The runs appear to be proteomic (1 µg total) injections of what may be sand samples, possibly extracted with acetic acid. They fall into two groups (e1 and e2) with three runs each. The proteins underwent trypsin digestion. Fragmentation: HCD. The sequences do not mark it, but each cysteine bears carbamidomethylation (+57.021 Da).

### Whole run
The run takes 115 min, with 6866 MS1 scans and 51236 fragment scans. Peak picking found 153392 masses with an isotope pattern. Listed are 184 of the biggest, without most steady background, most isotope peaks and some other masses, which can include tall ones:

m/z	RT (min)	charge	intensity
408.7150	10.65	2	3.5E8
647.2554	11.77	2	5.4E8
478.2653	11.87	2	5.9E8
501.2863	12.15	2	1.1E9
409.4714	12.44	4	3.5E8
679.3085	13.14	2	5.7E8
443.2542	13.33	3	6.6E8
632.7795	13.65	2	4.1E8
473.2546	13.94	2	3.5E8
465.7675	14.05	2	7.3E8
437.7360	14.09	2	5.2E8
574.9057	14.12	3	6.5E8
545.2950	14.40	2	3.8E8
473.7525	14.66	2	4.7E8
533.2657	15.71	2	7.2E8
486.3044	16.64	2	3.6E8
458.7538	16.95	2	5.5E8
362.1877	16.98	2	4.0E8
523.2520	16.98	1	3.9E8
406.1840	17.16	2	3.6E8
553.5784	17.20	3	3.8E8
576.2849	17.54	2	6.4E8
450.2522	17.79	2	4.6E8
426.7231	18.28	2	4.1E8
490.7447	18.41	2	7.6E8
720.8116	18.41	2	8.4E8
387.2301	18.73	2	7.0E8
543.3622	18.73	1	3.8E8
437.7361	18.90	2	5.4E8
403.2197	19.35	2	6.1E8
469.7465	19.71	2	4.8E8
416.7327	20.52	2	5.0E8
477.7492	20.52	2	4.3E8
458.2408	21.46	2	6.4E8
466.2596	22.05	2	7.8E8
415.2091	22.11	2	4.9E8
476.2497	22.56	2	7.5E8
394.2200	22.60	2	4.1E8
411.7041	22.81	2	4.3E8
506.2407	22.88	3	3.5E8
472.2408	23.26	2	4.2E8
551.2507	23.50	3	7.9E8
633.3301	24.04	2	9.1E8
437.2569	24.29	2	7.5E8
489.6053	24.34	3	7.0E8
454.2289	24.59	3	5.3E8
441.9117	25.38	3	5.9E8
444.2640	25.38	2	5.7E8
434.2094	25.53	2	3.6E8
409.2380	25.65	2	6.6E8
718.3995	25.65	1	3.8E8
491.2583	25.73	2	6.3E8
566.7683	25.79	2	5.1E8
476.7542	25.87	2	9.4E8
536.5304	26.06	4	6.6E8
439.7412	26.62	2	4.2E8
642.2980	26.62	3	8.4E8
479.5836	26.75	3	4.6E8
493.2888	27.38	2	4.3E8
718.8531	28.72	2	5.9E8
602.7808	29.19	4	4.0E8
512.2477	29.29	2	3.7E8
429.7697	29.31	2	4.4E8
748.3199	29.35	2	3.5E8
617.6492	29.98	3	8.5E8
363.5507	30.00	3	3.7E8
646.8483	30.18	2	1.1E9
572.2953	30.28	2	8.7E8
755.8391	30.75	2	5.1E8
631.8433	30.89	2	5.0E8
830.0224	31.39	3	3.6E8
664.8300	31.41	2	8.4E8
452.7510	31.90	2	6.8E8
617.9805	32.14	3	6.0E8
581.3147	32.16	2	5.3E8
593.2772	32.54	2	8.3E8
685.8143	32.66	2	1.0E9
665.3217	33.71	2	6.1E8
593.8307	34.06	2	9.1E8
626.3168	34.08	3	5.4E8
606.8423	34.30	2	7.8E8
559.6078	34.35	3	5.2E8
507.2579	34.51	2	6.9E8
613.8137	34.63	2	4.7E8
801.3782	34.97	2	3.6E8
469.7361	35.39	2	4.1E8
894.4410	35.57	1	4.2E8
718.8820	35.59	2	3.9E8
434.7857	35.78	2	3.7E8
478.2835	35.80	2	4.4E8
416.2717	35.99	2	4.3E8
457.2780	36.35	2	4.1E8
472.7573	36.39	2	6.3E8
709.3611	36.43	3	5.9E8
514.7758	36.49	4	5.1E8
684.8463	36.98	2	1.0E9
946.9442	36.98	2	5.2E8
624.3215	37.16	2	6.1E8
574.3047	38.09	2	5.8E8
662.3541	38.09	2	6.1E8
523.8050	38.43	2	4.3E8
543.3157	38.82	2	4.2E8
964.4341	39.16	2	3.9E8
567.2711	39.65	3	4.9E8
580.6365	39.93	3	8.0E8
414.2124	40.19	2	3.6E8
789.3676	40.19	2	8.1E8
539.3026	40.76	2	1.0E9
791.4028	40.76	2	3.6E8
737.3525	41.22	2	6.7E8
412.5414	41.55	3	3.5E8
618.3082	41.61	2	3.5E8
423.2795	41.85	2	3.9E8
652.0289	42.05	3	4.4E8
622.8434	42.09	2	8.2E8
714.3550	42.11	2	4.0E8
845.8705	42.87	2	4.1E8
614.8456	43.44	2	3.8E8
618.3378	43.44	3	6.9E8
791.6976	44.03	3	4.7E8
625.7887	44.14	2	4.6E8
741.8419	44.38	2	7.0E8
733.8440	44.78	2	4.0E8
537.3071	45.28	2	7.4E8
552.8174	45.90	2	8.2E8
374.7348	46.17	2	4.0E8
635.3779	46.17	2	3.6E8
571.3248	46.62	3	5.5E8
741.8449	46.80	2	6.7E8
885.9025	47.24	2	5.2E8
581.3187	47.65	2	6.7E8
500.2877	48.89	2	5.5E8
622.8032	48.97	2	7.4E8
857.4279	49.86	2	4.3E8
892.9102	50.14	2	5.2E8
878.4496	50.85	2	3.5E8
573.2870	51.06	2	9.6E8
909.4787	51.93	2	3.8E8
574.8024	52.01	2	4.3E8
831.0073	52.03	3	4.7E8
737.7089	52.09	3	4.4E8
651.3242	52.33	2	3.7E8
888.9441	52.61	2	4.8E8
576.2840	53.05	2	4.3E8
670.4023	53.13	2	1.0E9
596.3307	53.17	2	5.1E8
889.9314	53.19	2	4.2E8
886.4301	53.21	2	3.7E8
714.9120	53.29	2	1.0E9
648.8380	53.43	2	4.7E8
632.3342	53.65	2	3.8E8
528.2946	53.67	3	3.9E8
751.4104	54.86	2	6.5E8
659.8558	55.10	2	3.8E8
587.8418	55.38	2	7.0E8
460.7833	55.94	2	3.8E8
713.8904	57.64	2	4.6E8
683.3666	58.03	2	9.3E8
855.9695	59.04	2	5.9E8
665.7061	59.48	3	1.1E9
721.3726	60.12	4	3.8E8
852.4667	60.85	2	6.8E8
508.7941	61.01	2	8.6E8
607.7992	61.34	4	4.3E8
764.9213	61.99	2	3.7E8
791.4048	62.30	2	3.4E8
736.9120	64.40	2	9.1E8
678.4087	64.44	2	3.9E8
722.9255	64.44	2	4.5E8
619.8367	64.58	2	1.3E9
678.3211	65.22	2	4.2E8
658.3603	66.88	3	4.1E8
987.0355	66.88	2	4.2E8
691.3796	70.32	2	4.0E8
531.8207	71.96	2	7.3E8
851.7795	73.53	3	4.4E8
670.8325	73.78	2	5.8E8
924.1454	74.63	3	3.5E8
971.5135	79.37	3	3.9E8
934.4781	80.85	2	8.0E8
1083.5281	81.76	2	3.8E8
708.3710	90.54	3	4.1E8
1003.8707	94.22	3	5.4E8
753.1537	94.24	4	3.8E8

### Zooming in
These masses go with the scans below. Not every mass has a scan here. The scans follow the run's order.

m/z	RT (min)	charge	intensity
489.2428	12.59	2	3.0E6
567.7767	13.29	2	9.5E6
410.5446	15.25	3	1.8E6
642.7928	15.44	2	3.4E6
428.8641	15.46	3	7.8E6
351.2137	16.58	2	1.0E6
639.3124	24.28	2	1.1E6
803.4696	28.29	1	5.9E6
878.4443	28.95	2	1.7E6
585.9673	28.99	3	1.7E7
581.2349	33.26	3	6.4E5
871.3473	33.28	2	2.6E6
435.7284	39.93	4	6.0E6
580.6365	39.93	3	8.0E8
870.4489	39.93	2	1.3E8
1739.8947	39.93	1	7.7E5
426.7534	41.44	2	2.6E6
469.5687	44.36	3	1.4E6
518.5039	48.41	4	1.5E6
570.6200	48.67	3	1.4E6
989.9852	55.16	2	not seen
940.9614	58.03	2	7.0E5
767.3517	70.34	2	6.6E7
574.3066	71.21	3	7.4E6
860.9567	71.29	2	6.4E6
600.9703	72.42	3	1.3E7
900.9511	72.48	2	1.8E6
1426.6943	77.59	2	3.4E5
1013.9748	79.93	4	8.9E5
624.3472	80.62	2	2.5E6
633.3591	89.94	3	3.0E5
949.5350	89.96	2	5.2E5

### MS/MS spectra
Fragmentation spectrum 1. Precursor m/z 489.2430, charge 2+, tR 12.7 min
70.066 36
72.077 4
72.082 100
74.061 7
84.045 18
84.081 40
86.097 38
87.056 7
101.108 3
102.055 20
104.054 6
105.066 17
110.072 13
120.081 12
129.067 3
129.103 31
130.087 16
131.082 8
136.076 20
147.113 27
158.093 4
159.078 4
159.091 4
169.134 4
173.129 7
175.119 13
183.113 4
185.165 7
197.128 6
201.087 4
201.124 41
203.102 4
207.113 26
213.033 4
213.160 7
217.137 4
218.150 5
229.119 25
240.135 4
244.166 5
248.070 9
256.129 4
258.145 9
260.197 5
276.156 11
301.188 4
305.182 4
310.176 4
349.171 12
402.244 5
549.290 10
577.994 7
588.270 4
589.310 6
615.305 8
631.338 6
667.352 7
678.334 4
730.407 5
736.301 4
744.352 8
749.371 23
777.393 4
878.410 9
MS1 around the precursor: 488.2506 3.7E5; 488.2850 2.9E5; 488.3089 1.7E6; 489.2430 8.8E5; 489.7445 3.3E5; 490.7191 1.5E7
Putative peptide: VEAESLSDK
Estimated probability: 99%
Interpreted peaks:
m/z 72.08: immonium V
m/z 201.12: a2+
m/z 84.08: immonium K-NH3
m/z 86.10: immonium L/I
m/z 129.10: y1-H2O+
m/z 147.11: y1+
m/z 229.12: b2+
m/z 749.37: y7+
m/z 102.06: immonium E
m/z 84.05: immonium E-H2O
m/z 130.09: y1-NH3+
m/z 349.17: y3+
m/z 549.29: y5+
m/z 878.41: y8+
m/z 678.33: y6+
m/z 101.11: immonium K

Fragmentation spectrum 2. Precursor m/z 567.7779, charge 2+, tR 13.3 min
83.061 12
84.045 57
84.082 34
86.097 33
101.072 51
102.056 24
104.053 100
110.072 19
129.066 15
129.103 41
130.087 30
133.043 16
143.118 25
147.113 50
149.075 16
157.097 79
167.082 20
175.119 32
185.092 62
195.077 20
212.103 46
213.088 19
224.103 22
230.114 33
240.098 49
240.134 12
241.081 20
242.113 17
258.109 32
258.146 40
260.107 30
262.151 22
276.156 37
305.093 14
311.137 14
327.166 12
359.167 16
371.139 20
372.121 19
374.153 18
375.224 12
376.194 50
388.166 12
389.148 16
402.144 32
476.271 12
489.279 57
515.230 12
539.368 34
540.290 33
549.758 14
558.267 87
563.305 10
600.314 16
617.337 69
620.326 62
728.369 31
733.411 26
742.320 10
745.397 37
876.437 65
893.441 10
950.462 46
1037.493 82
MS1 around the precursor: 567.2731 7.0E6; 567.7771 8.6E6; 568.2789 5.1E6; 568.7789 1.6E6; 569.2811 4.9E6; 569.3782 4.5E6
Putative peptide: PSGCIGSTVEK
Estimated probability: 99%
Interpreted peaks:
m/z 1037.49: y10+
m/z 157.10: a2+
m/z 185.09: b2+
m/z 620.33: y6+
m/z 84.05: immonium E-H2O
m/z 147.11: y1+
m/z 950.46: y9+
m/z 129.10: y1-H2O+
m/z 258.15: y2-H2O+
m/z 276.16: y2+
m/z 84.08: immonium K-NH3
m/z 86.10: immonium L/I
m/z 402.14: b4+
m/z 130.09: y1-NH3+
m/z 733.41: y7+
m/z 102.06: immonium E
m/z 224.10: b3-H2O+
m/z 167.08: b2-H2O+
m/z 374.15: a4+
m/z 242.11: b3+
m/z 133.04: immonium C(cam)
m/z 305.09: int. SGC
m/z 388.17: int. GCIG
m/z 515.23: b5+
m/z 476.27: y4+
m/z 375.22: y3+
m/z 893.44: y8+
m/z 742.32: b8-H2O+
m/z 563.31: y5+

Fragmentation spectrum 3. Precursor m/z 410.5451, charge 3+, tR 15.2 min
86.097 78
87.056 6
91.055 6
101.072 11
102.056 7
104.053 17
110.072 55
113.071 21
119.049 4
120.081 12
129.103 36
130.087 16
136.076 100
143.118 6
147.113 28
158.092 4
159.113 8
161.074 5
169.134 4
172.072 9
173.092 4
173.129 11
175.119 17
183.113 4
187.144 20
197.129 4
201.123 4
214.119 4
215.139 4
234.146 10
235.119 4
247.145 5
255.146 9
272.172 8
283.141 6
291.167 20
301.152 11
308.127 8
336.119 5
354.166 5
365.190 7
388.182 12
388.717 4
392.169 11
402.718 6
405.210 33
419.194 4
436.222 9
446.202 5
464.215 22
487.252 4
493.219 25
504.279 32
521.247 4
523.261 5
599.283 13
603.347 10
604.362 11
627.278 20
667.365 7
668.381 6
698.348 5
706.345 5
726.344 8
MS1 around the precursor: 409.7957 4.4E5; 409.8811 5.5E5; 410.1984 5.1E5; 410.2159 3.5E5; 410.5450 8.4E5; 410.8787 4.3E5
Putative peptide: KGDYYVVNGSK
Estimated probability: 99%
Interpreted peaks:
m/z 136.08: immonium Y
m/z 129.10: y1-H2O+
m/z 405.21: y4+
m/z 504.28: y5+
m/z 147.11: y1+
m/z 464.22: b4+
m/z 291.17: y3+
m/z 627.28: b5+
m/z 130.09: y1-NH3+
m/z 599.28: a5+
m/z 388.18: y4-NH3+
m/z 301.15: b3+
m/z 234.15: y2+
m/z 603.35: y6+
m/z 436.22: a4+
m/z 726.34: b6+
m/z 283.14: b3-H2O+
m/z 87.06: immonium N
m/z 446.20: b4-H2O+
m/z 336.12: int. GDY
m/z 698.35: a6+
m/z 487.25: y5-NH3+

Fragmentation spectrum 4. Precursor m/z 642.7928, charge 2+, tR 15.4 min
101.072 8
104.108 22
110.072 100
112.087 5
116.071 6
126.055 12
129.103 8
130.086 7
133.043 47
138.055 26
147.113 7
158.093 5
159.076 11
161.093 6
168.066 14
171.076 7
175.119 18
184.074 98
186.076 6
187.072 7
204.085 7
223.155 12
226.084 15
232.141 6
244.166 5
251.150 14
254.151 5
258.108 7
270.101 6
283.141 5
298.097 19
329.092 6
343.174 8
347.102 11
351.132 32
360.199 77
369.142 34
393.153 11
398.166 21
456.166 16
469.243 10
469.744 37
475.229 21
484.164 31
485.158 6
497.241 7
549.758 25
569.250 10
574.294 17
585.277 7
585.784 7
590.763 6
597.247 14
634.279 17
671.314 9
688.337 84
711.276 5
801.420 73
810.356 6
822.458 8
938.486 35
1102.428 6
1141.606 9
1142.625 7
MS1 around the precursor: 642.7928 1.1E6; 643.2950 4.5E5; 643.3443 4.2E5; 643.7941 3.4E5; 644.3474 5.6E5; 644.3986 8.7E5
Putative peptide: DACHLNVDQGR
Estimated probability: 99%
Interpreted peaks:
m/z 110.07: immonium H
m/z 688.34: y6+
m/z 360.20: y3+
m/z 801.42: y7+
m/z 133.04: immonium C(cam)
m/z 469.74: y8++
m/z 938.49: y8+
m/z 484.16: b4+
m/z 549.76: y9++
m/z 475.23: y4+
m/z 298.10: int. CH
m/z 175.12: y1+
m/z 574.29: y5+
m/z 634.28: p-NH3++
m/z 456.17: a4+
m/z 597.25: b5+
m/z 251.15: int. HL
m/z 223.16: int. HL-CO
m/z 347.10: b3+
m/z 159.08: a2+
m/z 569.25: a5+
m/z 671.31: y6-NH3+
m/z 101.07: immonium Q
m/z 343.17: y3-NH3+
m/z 585.78: y10++ isotope
m/z 585.28: y10++
m/z 187.07: b2+
m/z 232.14: y2+
m/z 810.36: b7+
m/z 329.09: b3-H2O+
m/z 270.10: int. CH-CO
m/z 158.09: y1-NH3+
m/z 112.09: immonium R-NH3

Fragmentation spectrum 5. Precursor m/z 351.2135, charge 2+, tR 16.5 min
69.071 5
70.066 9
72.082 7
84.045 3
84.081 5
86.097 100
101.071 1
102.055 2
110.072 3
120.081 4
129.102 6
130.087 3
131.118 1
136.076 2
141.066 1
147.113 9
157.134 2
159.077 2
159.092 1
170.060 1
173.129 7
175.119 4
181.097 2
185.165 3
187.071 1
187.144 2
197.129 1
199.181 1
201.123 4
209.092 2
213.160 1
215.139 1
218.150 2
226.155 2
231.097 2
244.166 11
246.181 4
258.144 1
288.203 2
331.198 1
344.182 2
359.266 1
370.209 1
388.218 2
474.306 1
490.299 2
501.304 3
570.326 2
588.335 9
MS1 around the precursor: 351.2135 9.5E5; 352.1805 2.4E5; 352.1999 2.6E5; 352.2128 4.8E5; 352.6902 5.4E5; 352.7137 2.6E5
Putative peptide: ISLGSPK
Estimated probability: 80%
Close rivals: LSLGSPK (prob. 20%)
Interpreted peaks under the best match:
m/z 86.10: immonium L/I
m/z 244.17: y2+
m/z 588.34: y6+
m/z 147.11: y1+
m/z 70.07: immonium P
m/z 173.13: a2+
m/z 129.10: y1-H2O+
m/z 84.08: immonium K-NH3
m/z 201.12: b2+
m/z 130.09: y1-NH3+
m/z 501.30: y5+
m/z 388.22: y4+
m/z 226.16: y2-H2O+
m/z 570.33: y6-H2O+
m/z 370.21: y4-H2O+
m/z 331.20: y3+
m/z 258.14: int. SLG

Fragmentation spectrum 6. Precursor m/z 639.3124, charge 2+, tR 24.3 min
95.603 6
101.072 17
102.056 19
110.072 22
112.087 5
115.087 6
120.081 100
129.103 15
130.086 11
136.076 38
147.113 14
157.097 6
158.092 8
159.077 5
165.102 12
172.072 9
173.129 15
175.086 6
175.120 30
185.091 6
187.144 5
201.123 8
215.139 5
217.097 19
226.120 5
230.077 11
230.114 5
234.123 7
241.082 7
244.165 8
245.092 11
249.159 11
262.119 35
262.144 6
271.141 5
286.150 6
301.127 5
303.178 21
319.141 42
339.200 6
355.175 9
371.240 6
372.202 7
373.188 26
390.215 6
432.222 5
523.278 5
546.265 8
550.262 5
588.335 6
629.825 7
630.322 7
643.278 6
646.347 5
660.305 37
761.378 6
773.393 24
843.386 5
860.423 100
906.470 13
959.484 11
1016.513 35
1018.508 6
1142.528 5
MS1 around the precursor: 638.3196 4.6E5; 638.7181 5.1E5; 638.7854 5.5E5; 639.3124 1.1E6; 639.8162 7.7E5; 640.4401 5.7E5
Putative peptide: FNGVSINNEQR
Estimated probability: 90%
Interpreted peaks:
m/z 860.42: y7+
m/z 120.08: immonium F
m/z 319.14: b3+
m/z 660.31: y5+
m/z 1016.51: y9+
m/z 262.12: b2+
m/z 175.12: y1+
m/z 773.39: y6+
m/z 303.18: y2+
m/z 102.06: immonium E
m/z 101.07: immonium Q
m/z 173.13: int. SI-CO
m/z 129.10: int. GV-CO
m/z 245.09: b2-NH3+
m/z 959.48: y8+
m/z 172.07: int. NG
m/z 201.12: int. SI
m/z 546.27: y4+
m/z 158.09: y1-NH3+
m/z 234.12: a2+
m/z 157.10: int. GV
m/z 286.15: y2-NH3+
m/z 643.28: y5-NH3+
m/z 112.09: immonium R-NH3
m/z 301.13: b3-H2O+
m/z 432.22: y3+
m/z 271.14: int. NGV

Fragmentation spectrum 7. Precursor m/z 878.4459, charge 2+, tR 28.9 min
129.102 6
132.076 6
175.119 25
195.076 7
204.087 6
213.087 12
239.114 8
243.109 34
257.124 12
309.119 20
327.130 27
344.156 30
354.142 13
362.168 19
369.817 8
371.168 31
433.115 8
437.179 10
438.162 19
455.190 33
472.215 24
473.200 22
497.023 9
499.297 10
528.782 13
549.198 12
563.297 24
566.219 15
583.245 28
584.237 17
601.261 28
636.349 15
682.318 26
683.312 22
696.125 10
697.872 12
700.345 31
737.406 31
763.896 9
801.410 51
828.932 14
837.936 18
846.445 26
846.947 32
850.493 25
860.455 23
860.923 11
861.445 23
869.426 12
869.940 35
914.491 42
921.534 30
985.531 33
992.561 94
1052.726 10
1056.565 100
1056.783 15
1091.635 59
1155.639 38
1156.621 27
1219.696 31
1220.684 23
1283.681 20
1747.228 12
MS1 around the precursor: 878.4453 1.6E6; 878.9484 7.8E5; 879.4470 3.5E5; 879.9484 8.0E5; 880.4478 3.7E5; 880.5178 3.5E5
Putative peptide: ETNQQVAALTHQM[Oxidation]IR
Estimated probability: 99%
Interpreted peaks:
m/z 1056.57: y9+
m/z 992.56: y9-CH4SO+
m/z 1091.64: y10-CH4SO+
m/z 801.41: y6+
m/z 914.49: y7+
m/z 1155.64: y10+
m/z 869.94: p-NH3++
m/z 243.11: int. NQ
m/z 455.19: b4-H2O+
m/z 985.53: y8+
m/z 846.95: p-CH4SO++ isotope
m/z 700.35: y5+
m/z 371.17: int. NQQ
m/z 1219.70: y11-CH4SO+
m/z 737.41: y6-CH4SO+
m/z 344.16: int. TNQ
m/z 921.53: y8-CH4SO+
m/z 601.26: b5+
m/z 583.25: b5-H2O+
m/z 327.13: b3-H2O+
m/z 682.32: b6-H2O+
m/z 846.45: p-CH4SO++
m/z 850.49: y7-CH4SO+
m/z 175.12: y1+
m/z 563.30: y4+
m/z 472.22: int. TNQQ
m/z 683.31: b6-NH3+
m/z 473.20: b4+
m/z 1283.68: y11+
m/z 584.24: b5-NH3+
m/z 528.78: y9++
m/z 257.12: int. QQ
m/z 213.09: b2-H2O+
m/z 869.43: p-H2O++
m/z 697.87: y12-NH3++
m/z 499.30: y4-CH4SO+
m/z 239.11: int. TH

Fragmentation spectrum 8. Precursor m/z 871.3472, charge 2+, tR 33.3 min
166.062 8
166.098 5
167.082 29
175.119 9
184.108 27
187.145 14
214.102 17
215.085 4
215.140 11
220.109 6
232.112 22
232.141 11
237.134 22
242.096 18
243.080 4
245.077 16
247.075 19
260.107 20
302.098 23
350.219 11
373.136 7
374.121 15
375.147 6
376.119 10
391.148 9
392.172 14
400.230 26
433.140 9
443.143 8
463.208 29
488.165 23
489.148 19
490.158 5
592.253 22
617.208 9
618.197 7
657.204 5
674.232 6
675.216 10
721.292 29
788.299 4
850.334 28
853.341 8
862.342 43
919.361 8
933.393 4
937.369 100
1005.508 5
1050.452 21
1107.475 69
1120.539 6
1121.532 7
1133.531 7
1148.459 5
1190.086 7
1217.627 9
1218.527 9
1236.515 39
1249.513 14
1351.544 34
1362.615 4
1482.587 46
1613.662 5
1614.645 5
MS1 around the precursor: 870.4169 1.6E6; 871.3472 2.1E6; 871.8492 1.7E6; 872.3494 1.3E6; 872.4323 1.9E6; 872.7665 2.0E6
Putative peptide: QMMDEGLSEEEACGR
Estimated probability: 99%
Interpreted peaks:
m/z 937.37: y8+
m/z 1107.48: y10+
m/z 1482.59: y13+
m/z 862.34: p-H2O++
m/z 1236.52: y11+
m/z 1351.54: y12+
m/z 463.21: y4+
m/z 721.29: y6+
m/z 850.33: y7+
m/z 488.17: b4-H2O+
m/z 302.10: int. DEG
m/z 232.11: a2+
m/z 592.25: y5+
m/z 1050.45: y9+
m/z 260.11: b2+
m/z 247.08: int. MD
m/z 489.15: b4-NH3+
m/z 242.10: b2-H2O+
m/z 245.08: int. DE
m/z 374.12: b3-NH3+
m/z 392.17: y3+
m/z 232.14: y2+
m/z 376.12: int. MDE
m/z 675.22: b6-NH3+
m/z 433.14: int. MDEG
m/z 391.15: b3+
m/z 175.12: y1+
m/z 617.21: b5-H2O+
m/z 919.36: y8-H2O+
m/z 373.14: b3-H2O+
m/z 618.20: b5-NH3+
m/z 375.15: y3-NH3+
m/z 674.23: b6-H2O+
m/z 490.16: int. EEAC
m/z 788.30: b7-NH3+
m/z 243.08: b2-NH3+

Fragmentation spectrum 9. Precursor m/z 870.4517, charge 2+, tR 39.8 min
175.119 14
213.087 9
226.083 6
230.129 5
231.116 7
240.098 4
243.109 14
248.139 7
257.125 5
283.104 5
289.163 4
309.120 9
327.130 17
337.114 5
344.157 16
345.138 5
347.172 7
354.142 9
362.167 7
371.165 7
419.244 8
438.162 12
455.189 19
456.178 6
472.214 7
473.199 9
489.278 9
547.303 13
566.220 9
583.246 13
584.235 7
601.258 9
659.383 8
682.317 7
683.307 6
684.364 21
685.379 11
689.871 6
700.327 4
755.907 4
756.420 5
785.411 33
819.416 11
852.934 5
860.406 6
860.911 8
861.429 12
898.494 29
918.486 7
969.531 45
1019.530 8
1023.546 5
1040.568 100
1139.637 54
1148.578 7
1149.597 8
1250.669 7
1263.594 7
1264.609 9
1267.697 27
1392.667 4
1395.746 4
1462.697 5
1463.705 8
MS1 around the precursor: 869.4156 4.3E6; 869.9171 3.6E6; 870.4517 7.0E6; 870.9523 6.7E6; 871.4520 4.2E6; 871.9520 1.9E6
Against scan 7, this peptide measures about 15.99 Da lighter. Recurring here: scan 7's b4+, b5+ and y1+. Moved by the same mass: scan 7's y4+ to 547.30, y5+ to 684.36, y6+ to 785.41, y7+ to 898.49, y8+ to 969.53.
Putative peptide: ETNQQVAALTHQMIR
Estimated probability: 99%
Interpreted peaks:
m/z 1040.57: y9+
m/z 1139.64: y10+
m/z 969.53: y8+
m/z 785.41: y6+
m/z 898.49: y7+
m/z 1267.70: y11+
m/z 684.36: y5+
m/z 455.19: b4-H2O+
m/z 327.13: b3-H2O+
m/z 344.16: int. TNQ
m/z 243.11: int. NQ
m/z 175.12: y1+
m/z 583.25: b5-H2O+
m/z 547.30: y4+
m/z 601.26: b5+
m/z 473.20: b4+
m/z 213.09: b2-H2O+
m/z 419.24: y3+
m/z 682.32: b6-H2O+
m/z 584.24: b5-NH3+
m/z 371.17: int. NQQ
m/z 1250.67: y11-NH3+
m/z 472.21: int. TNQQ
m/z 689.87: y12-NH3++
m/z 683.31: b6-NH3+
m/z 257.13: int. QQ
m/z 345.14: b3+
m/z 1023.55: y9-NH3+
m/z 1395.75: y12+
m/z 700.33: b6+
Apparently also in the isolation window: QFAQDETVCGITVNR, charge 2, m/z 869.42; its peaks: y2+ 289.16, b3+ 347.17, y4+ 489.28, y6+ 659.38, y7+ 819.42, y8+ 918.49, y9+ 1019.53, y10+ 1148.58, y11+ 1263.59, y13+ 1462.70

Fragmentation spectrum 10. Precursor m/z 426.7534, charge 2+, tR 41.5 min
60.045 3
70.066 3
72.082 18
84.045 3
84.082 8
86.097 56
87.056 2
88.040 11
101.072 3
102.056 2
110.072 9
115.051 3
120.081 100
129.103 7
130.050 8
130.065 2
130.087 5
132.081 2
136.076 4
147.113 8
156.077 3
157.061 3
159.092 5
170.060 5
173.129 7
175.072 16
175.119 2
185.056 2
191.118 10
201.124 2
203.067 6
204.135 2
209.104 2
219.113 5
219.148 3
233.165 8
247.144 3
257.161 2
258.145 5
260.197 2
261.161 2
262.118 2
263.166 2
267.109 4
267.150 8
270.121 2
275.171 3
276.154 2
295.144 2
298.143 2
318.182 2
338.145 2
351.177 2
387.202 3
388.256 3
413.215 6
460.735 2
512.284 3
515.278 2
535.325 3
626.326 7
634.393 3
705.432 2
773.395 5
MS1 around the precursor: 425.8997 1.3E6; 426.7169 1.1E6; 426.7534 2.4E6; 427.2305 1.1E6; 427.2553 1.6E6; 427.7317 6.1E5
Putative peptide: FAVFLQK
Estimated probability: 99%
Interpreted peaks:
m/z 120.08: immonium F
m/z 86.10: immonium L/I
m/z 72.08: immonium V
m/z 191.12: a2+
m/z 147.11: y1+
m/z 233.17: int. FL-CO
m/z 84.08: immonium K-NH3
m/z 129.10: y1-H2O+
m/z 219.11: b2+
m/z 258.15: y2-NH3+
m/z 130.09: y1-NH3+
m/z 84.05: immonium Q-NH3
m/z 101.07: immonium Q
m/z 634.39: y5+
m/z 535.33: y4+
m/z 219.15: int. VF-CO
m/z 247.14: int. VF
m/z 275.17: y2+
m/z 388.26: y3+
m/z 257.16: y2-H2O+
m/z 318.18: b3+
m/z 705.43: y6+
m/z 261.16: int. FL

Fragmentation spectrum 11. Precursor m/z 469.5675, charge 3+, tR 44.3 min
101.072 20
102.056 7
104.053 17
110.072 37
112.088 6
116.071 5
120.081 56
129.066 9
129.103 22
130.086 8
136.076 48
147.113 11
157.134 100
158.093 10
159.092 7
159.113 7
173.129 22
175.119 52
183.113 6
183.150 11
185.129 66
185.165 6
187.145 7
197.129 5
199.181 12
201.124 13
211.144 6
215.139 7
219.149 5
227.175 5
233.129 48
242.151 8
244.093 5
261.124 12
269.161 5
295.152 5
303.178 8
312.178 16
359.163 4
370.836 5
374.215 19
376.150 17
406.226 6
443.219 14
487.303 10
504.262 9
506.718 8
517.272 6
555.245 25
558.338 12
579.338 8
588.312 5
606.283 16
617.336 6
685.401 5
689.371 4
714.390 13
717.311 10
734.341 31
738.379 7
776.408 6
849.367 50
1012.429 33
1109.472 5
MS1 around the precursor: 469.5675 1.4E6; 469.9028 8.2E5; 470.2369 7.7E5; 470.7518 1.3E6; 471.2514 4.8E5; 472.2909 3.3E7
Putative peptide: not identified

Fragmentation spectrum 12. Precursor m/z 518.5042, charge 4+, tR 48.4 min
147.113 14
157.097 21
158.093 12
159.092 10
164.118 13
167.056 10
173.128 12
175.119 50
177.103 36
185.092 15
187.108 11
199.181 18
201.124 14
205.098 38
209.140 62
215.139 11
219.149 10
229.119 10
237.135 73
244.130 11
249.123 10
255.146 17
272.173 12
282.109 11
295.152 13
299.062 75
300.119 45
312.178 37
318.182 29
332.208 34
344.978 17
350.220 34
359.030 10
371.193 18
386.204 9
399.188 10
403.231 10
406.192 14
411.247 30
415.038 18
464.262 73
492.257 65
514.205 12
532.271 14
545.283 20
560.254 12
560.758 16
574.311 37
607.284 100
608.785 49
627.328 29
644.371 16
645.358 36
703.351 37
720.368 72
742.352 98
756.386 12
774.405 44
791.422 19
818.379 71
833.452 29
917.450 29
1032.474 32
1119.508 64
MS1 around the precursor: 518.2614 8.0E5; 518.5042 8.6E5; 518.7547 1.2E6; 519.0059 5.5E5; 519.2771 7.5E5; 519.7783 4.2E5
Putative peptide: HVINYDLPSDVDEYVHR
Estimated probability: 99%
Interpreted peaks:
m/z 742.35: b6+
m/z 237.14: b2+
m/z 464.26: b4+
m/z 818.38: y6+
m/z 1119.51: y9+
m/z 209.14: a2+
m/z 175.12: y1+
m/z 608.79: y10++
m/z 300.12: int. PSD
m/z 312.18: y2+
m/z 703.35: y5+
m/z 574.31: y4+
m/z 350.22: b3+
m/z 332.21: b3-H2O+
m/z 1032.47: y8+
m/z 411.25: y3+
m/z 627.33: b5+
m/z 917.45: y7+
m/z 157.10: int. PS-CO
m/z 560.76: y9++ isotope
m/z 185.09: int. PS
m/z 406.19: y10+++
m/z 201.12: int. DL-CO
m/z 295.15: y2-NH3+
m/z 560.25: y9++
m/z 158.09: y1-NH3+
m/z 282.11: int. PSD-H2O
m/z 229.12: int. DL
m/z 399.19: int. PSDV
Apparently also in the isolation window: MASTAAFVELEQGAK, charge 3, m/z 518.26; its peaks: y1+ 147.11, y4+ 403.23, y5+ 532.27, y6+ 645.36, y7+ 774.41

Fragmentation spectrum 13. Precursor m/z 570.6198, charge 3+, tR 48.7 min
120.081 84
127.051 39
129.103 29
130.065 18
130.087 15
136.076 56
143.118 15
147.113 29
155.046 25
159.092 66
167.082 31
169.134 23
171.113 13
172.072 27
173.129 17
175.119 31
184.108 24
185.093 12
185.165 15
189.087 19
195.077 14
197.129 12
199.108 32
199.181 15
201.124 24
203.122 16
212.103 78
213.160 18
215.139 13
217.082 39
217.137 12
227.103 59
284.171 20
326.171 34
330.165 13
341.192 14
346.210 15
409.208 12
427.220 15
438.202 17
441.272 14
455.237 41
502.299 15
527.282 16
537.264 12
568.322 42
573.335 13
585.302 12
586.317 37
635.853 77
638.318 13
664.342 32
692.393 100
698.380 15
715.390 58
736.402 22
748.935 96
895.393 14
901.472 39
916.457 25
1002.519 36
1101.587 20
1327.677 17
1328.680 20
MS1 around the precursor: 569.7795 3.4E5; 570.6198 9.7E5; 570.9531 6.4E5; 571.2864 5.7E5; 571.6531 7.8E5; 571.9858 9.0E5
Putative peptide: GNPNPEVTWFINGHK
Estimated probability: 99%
Interpreted peaks:
m/z 120.08: immonium F
m/z 159.09: immonium W
m/z 715.39: y6+
m/z 568.32: y5+
m/z 455.24: y4+
m/z 901.47: y7+
m/z 1002.52: y8+
m/z 326.17: int. PEV
m/z 664.34: y11++
m/z 129.10: y1-H2O+
m/z 147.11: y1+
m/z 172.07: b2+
m/z 155.05: b2-NH3+
m/z 1101.59: y9+
m/z 1328.68: y11+ isotope
m/z 284.17: y2+
m/z 1327.68: y11+
m/z 438.20: int. PNPE
m/z 427.22: int. PEVT
m/z 130.09: y1-NH3+
m/z 341.19: y3+
m/z 330.17: int. EVT
m/z 638.32: int. PNPEVT
m/z 537.26: int. PNPEV

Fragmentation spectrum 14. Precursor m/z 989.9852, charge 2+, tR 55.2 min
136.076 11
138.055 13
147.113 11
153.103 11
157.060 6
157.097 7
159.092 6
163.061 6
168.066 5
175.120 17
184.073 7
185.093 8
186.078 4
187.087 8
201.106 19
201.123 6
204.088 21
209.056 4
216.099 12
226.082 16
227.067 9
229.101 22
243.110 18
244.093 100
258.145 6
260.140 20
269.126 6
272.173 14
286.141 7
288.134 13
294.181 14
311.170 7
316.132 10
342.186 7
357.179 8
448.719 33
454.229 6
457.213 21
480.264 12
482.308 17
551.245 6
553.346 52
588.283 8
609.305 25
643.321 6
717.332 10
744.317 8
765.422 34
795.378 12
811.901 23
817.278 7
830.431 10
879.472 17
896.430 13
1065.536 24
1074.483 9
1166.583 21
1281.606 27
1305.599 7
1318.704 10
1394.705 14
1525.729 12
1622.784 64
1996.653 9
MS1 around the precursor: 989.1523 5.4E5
Putative peptide: DQIPMLDTGENPDAPLPR
Estimated probability: 99%
Interpreted peaks:
m/z 244.09: b2+
m/z 1622.78: y15+
m/z 553.35: y5+
m/z 765.42: y7+
m/z 1281.61: y12+
m/z 1065.54: y10+
m/z 811.90: y15++
m/z 229.10: int. PM
m/z 1166.58: y11+
m/z 457.21: int. PMLD
m/z 201.11: int. PM-CO
m/z 175.12: y1+
m/z 482.31: y4+
m/z 879.47: y8+
m/z 226.08: b2-H2O+
m/z 1394.71: y13+
m/z 272.17: y2+
m/z 896.43: b8-H2O+
m/z 216.10: a2+
m/z 795.38: b7-H2O+
m/z 1525.73: y14+
m/z 227.07: b2-NH3+
m/z 357.18: b3+
m/z 342.19: int. IPM
m/z 454.23: b4+

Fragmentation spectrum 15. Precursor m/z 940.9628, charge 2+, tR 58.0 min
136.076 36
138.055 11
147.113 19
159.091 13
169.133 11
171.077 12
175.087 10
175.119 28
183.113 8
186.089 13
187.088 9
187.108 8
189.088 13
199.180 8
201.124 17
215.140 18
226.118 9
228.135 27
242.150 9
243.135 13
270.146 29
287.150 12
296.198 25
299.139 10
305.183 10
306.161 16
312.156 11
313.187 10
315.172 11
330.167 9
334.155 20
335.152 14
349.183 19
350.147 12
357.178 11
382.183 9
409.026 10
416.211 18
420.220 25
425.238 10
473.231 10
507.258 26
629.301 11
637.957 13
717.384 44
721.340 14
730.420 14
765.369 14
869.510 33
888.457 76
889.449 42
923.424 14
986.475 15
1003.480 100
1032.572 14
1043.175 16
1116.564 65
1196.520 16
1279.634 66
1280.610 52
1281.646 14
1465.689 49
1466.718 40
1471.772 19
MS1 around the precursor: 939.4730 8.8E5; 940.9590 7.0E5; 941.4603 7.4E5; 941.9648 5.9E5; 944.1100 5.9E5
Putative peptide: TSVQWYLN[Deamidated]GNPLSASSR
Estimated probability: 95%
Interpreted peaks:
m/z 1003.48: y10+
m/z 888.46: y9+
m/z 1279.63: y12+
m/z 1116.56: y11+
m/z 1465.69: y13+
m/z 717.38: y7+
m/z 136.08: immonium Y
m/z 270.15: b3-H2O+
m/z 175.12: y1+
m/z 228.14: int. VQ
m/z 507.26: y5+
m/z 420.22: y4+
m/z 349.18: y3+
m/z 416.21: b4+
m/z 201.12: int. LS
m/z 765.37: b6+
m/z 159.09: immonium W
m/z 189.09: b2+
m/z 350.15: int. WY
m/z 171.08: b2-H2O+
m/z 183.11: int. LS-H2O
m/z 187.11: int. SV

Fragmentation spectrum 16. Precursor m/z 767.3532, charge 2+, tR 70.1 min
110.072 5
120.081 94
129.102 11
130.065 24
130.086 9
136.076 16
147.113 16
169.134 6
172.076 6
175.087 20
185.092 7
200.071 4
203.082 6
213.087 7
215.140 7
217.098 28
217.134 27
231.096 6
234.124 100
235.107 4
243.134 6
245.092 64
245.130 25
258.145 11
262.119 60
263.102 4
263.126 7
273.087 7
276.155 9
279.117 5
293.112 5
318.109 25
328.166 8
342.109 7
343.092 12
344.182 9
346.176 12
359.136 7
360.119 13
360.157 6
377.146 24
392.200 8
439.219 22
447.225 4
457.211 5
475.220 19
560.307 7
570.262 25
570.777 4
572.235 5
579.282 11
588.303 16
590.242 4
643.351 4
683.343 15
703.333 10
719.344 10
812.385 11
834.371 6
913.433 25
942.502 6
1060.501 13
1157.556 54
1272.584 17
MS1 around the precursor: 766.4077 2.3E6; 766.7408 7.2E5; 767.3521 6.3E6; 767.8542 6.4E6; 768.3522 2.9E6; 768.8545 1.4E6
Putative peptide: NFDPFTELMYEK
Estimated probability: 99%
Interpreted peaks:
m/z 234.12: a2+
m/z 120.08: immonium F
m/z 245.09: b2-NH3+
m/z 262.12: b2+
m/z 1157.56: y9+
m/z 217.13: int. PF-CO
m/z 245.13: int. PF
m/z 913.43: y7+
m/z 570.26: y4+
m/z 377.15: b3+
m/z 439.22: y3+
m/z 475.22: int. PFTE
m/z 1272.58: y10+
m/z 136.08: immonium Y
m/z 147.11: y1+
m/z 588.30: int. PFTEL
m/z 683.34: y5+
m/z 1060.50: y8+
m/z 360.12: b3-NH3+
m/z 346.18: int. PFT
m/z 258.15: y2-H2O+
m/z 812.39: y6+
m/z 129.10: y1-H2O+
m/z 579.28: y9++
m/z 719.34: int. PFTELM
m/z 276.16: y2+
m/z 130.09: y1-NH3+
m/z 344.18: int. TEL
m/z 328.17: int. PFT-H2O
m/z 359.14: b3-H2O+
m/z 213.09: int. DP
m/z 185.09: int. DP-CO
m/z 215.14: int. EL-CO
m/z 360.16: int. FDP
m/z 231.10: int. TE
m/z 243.13: int. EL
m/z 293.11: int. YE
m/z 263.10: int. FD
m/z 235.11: int. FD-CO

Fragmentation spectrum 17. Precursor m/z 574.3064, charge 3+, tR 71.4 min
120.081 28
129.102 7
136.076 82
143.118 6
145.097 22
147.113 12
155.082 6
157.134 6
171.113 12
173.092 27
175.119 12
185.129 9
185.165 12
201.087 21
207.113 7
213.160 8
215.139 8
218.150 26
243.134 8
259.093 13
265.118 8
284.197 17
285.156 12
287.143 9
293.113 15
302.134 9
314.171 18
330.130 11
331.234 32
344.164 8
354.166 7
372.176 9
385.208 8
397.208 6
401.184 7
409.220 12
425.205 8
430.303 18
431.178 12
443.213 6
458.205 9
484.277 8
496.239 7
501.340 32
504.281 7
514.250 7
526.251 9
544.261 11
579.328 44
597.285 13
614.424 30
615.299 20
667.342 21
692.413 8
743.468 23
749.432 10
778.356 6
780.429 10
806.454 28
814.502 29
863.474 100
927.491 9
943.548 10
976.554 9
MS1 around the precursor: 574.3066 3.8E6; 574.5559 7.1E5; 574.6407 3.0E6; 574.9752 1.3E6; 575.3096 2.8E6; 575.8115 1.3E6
Putative peptide: TAEELAYEAELAVLAK
Estimated probability: 99%
Interpreted peaks:
m/z 136.08: immonium Y
m/z 501.34: y5+
m/z 331.23: y3+
m/z 614.42: y6+
m/z 814.50: y8+
m/z 173.09: b2+
m/z 218.15: y2+
m/z 743.47: y7+
m/z 145.10: a2+
m/z 201.09: int. AE
m/z 615.30: b6+
m/z 430.30: y4+
m/z 314.17: int. ELA
m/z 284.20: int. LAV
m/z 293.11: int. YE
m/z 259.09: int. EE
m/z 597.29: b6-H2O+
m/z 147.11: y1+
m/z 171.11: int. AV
m/z 185.17: int. VL-CO
m/z 431.18: b4+
m/z 330.13: int. AEE
m/z 544.26: b5+
m/z 943.55: y9+
m/z 526.25: b5-H2O+
m/z 302.13: b3+
m/z 185.13: int. LA
m/z 372.18: int. EEL
m/z 215.14: int. EL-CO
m/z 265.12: int. YE-CO
m/z 243.13: int. EL
m/z 385.21: int. AELA
m/z 213.16: int. VL
m/z 129.10: y1-H2O+
m/z 354.17: int. EEL-H2O
m/z 143.12: int. AV-CO
m/z 155.08: b2-H2O+
m/z 443.21: int. AEEL
m/z 778.36: b7+
m/z 157.13: int. LA-CO

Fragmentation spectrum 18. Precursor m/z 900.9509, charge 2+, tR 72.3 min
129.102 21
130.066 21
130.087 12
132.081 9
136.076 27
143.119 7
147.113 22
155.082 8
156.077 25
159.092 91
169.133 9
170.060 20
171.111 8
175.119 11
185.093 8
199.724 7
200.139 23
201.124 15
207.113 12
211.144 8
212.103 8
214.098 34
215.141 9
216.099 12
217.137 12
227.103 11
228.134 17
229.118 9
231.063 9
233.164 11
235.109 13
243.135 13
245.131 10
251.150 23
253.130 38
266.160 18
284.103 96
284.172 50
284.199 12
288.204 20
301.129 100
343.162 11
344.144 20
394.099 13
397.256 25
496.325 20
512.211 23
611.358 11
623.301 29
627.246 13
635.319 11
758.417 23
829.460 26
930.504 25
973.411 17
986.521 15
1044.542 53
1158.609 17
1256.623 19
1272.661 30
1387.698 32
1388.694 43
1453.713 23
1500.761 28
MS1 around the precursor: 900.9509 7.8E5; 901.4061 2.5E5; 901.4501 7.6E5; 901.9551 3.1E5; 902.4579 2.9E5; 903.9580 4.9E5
Putative peptide: WNIDDINTAFDVLHK
Estimated probability: 99%
Interpreted peaks:
m/z 301.13: b2+
m/z 284.10: b2-NH3+
m/z 159.09: immonium W
m/z 1044.54: y9+
m/z 284.17: y2+
m/z 1388.69: y12+ isotope
m/z 1387.70: y12+
m/z 1272.66: y11+
m/z 1500.76: y13+
m/z 829.46: y7+
m/z 930.50: y8+
m/z 397.26: y3+
m/z 200.14: int. NI-CO
m/z 512.21: b4-NH3+
m/z 251.15: int. LH
m/z 758.42: y6+
m/z 147.11: y1+
m/z 129.10: y1-H2O+
m/z 496.33: y4+
m/z 344.14: int. IDD
m/z 266.16: y2-H2O+
m/z 228.13: int. NI
m/z 201.12: int. ID-CO
m/z 627.25: b5-NH3+
m/z 130.09: y1-NH3+
m/z 216.10: int. NT
m/z 611.36: y5+
m/z 343.16: int. NID
m/z 231.06: int. DD
m/z 229.12: int. ID

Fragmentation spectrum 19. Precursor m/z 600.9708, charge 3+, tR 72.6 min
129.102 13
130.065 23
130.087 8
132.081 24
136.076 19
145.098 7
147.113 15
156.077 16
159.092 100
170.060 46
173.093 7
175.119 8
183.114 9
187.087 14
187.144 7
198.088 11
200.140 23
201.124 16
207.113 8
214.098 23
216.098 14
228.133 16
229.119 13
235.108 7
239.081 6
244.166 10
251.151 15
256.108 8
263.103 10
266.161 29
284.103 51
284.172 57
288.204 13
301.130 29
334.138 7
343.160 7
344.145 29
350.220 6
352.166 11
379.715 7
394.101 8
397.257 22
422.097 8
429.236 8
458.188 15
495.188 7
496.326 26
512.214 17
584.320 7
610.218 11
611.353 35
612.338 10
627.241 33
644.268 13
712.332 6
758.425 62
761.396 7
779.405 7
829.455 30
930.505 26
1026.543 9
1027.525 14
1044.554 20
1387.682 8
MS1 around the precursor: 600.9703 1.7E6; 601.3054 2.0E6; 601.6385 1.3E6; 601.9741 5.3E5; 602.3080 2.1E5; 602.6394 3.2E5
The same neutral mass as scan 18, at another charge and at about the same time. Recurring here: that scan's y3+, y4+, y5+, y6+, y7+, y8+, y9+ and y12+.
Putative peptide: WNIDDINTAFDVLHK
Estimated probability: 99%
Interpreted peaks:
m/z 159.09: immonium W
m/z 758.43: y6+
m/z 284.17: y2+
m/z 284.10: b2-NH3+
m/z 611.35: y5+
m/z 627.24: b5-NH3+
m/z 829.46: y7+
m/z 301.13: b2+
m/z 266.16: y2-H2O+
m/z 344.15: int. IDD
m/z 930.51: y8+
m/z 496.33: y4+
m/z 200.14: int. NI-CO
m/z 397.26: y3+
m/z 1044.55: y9+
m/z 512.21: b4-NH3+
m/z 228.13: int. NI
m/z 201.12: int. ID-CO
m/z 458.19: int. NIDD
m/z 147.11: y1+
m/z 251.15: int. LH
m/z 1027.53: y9-NH3+
m/z 216.10: int. NT
m/z 129.10: y1-H2O+
m/z 229.12: int. ID
m/z 644.27: b5+
m/z 198.09: int. NT-H2O
m/z 263.10: int. FD
m/z 1026.54: y9-H2O+
m/z 130.09: y1-NH3+
m/z 1387.68: y12+
m/z 145.10: int. TA-CO
m/z 235.11: int. FD-CO
m/z 379.72: y6++
m/z 343.16: int. NID
m/z 173.09: int. TA
m/z 334.14: int. AFD
m/z 350.22: int. VLH

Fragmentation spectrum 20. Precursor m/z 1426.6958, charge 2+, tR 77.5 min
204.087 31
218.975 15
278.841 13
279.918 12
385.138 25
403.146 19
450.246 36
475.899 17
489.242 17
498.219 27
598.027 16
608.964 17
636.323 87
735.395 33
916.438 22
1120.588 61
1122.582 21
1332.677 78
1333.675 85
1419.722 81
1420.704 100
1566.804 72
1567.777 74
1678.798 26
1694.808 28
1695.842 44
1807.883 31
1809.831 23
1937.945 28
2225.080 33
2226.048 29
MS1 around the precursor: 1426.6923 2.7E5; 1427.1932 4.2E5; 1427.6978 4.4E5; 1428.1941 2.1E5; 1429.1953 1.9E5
Putative peptide: ISEGEISAEELQFSPDGNTLVWFQR
Estimated probability: 90%
Interpreted peaks:
m/z 636.32: y4+
m/z 1333.68: y11+ isotope
m/z 1419.72: y12+
m/z 1332.68: y11+
m/z 1120.59: y9+
m/z 450.25: y3+
m/z 735.40: y5+
m/z 1807.88: y15+
m/z 1694.81: y14+
m/z 498.22: b5-H2O+
m/z 916.44: b9+
m/z 403.15: int. SEGE

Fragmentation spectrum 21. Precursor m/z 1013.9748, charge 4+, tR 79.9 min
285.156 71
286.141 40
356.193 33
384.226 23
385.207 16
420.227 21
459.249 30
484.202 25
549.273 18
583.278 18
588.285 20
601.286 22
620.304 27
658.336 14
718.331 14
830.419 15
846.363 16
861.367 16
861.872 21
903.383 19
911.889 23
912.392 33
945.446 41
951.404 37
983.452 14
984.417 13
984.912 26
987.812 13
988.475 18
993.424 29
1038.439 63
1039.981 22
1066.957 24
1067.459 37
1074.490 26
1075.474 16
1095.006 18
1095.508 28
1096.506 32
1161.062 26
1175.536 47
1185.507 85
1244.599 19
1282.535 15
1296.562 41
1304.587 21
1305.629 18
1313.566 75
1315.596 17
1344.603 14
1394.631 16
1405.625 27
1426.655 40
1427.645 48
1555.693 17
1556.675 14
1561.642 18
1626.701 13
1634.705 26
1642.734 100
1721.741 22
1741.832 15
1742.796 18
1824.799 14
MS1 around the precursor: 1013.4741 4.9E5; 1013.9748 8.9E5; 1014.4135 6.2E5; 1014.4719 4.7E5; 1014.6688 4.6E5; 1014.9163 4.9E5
Putative peptide: no confident match

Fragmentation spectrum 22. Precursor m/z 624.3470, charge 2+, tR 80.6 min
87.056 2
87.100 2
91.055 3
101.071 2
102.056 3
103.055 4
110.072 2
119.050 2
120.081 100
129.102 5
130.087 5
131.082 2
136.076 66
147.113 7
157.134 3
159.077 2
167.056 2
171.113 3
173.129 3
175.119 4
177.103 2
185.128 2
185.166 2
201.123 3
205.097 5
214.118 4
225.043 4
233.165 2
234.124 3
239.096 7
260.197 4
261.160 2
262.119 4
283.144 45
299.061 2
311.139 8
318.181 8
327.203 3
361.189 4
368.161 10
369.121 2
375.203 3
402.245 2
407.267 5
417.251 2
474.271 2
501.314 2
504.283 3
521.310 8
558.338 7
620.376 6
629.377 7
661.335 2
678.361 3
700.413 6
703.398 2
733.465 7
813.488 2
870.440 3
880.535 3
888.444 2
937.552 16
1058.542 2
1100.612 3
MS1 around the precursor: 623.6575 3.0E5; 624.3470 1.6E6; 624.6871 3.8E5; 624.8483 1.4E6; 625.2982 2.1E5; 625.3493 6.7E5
Putative peptide: FYGFLVNFLK
Estimated probability: 99%
Interpreted peaks:
m/z 120.08: immonium F
m/z 136.08: immonium Y
m/z 283.14: a2+
m/z 937.55: y8+
m/z 368.16: b3+
m/z 521.31: y4+
m/z 318.18: int. GFL
m/z 311.14: b2+
m/z 147.11: y1+
m/z 733.47: y6+
m/z 620.38: y5+
m/z 407.27: y3+
m/z 205.10: int. GF
m/z 130.09: y1-NH3+
m/z 129.10: y1-H2O+
m/z 260.20: y2+
m/z 262.12: int. NF
m/z 361.19: int. VNF
m/z 214.12: int. VN
m/z 880.54: y7+
m/z 327.20: int. LVN
m/z 234.12: int. NF-CO
m/z 375.20: int. NFL
m/z 1100.61: y9+
m/z 504.28: y4-NH3+
m/z 474.27: int. FLVN
m/z 87.06: immonium N
m/z 261.16: int. FL
m/z 177.10: int. GF-CO
m/z 417.25: int. GFLV
m/z 233.17: int. FL-CO

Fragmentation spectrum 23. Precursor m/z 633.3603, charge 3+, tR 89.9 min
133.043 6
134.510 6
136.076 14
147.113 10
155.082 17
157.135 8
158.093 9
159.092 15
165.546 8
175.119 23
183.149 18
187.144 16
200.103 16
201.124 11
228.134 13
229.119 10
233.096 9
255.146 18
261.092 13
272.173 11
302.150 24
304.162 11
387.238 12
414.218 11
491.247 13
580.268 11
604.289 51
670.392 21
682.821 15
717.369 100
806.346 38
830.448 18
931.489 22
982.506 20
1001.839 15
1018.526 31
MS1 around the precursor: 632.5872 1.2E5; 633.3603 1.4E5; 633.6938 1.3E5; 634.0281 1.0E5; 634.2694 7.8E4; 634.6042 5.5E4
Putative peptide: GPFLIAAPLSTIINWER
Estimated probability: 99%
Interpreted peaks:
m/z 717.37: y5+
m/z 604.29: y4+
m/z 1018.53: y8+
m/z 302.15: b3+
m/z 175.12: y1+
m/z 670.39: b7+
m/z 830.45: y6+
m/z 155.08: b2+
m/z 159.09: immonium W
m/z 228.13: int. IN
m/z 201.12: int. LS
m/z 304.16: y2+
m/z 158.09: y1-NH3+

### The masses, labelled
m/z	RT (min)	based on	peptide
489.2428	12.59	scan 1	VEAESLSDK
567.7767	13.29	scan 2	PSGCIGSTVEK
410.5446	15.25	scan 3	KGDYYVVNGSK
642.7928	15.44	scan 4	DACHLNVDQGR
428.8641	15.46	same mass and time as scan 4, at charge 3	DACHLNVDQGR
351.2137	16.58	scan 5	ISLGSPK (I or L uncertain)
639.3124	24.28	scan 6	FNGVSINNEQR
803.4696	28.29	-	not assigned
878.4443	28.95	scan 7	ETNQQVAALTHQM[Oxidation]IR
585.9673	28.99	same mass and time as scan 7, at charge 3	ETNQQVAALTHQM[Oxidation]IR
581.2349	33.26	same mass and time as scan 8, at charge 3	QMMDEGLSEEEACGR
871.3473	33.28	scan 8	QMMDEGLSEEEACGR
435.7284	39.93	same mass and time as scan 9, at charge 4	ETNQQVAALTHQMIR
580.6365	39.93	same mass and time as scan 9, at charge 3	ETNQQVAALTHQMIR
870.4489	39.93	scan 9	ETNQQVAALTHQMIR
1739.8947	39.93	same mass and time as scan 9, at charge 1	ETNQQVAALTHQMIR
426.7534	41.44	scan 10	FAVFLQK
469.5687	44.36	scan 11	not assigned
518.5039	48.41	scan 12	HVINYDLPSDVDEYVHR
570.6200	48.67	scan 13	GNPNPEVTWFINGHK
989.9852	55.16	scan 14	DQIPMLDTGENPDAPLPR
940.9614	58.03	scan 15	TSVQWYLN[Deamidated]GNPLSASSR
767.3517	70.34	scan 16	NFDPFTELMYEK
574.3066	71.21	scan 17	TAEELAYEAELAVLAK
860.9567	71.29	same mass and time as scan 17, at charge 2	TAEELAYEAELAVLAK
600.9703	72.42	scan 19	WNIDDINTAFDVLHK
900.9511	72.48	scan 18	WNIDDINTAFDVLHK
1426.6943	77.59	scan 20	ISEGEISAEELQFSPDGNTLVWFQR
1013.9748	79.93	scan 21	not assigned
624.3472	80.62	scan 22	FYGFLVNFLK
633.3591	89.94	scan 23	GPFLIAAPLSTIINWER
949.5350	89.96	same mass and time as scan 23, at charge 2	GPFLIAAPLSTIINWER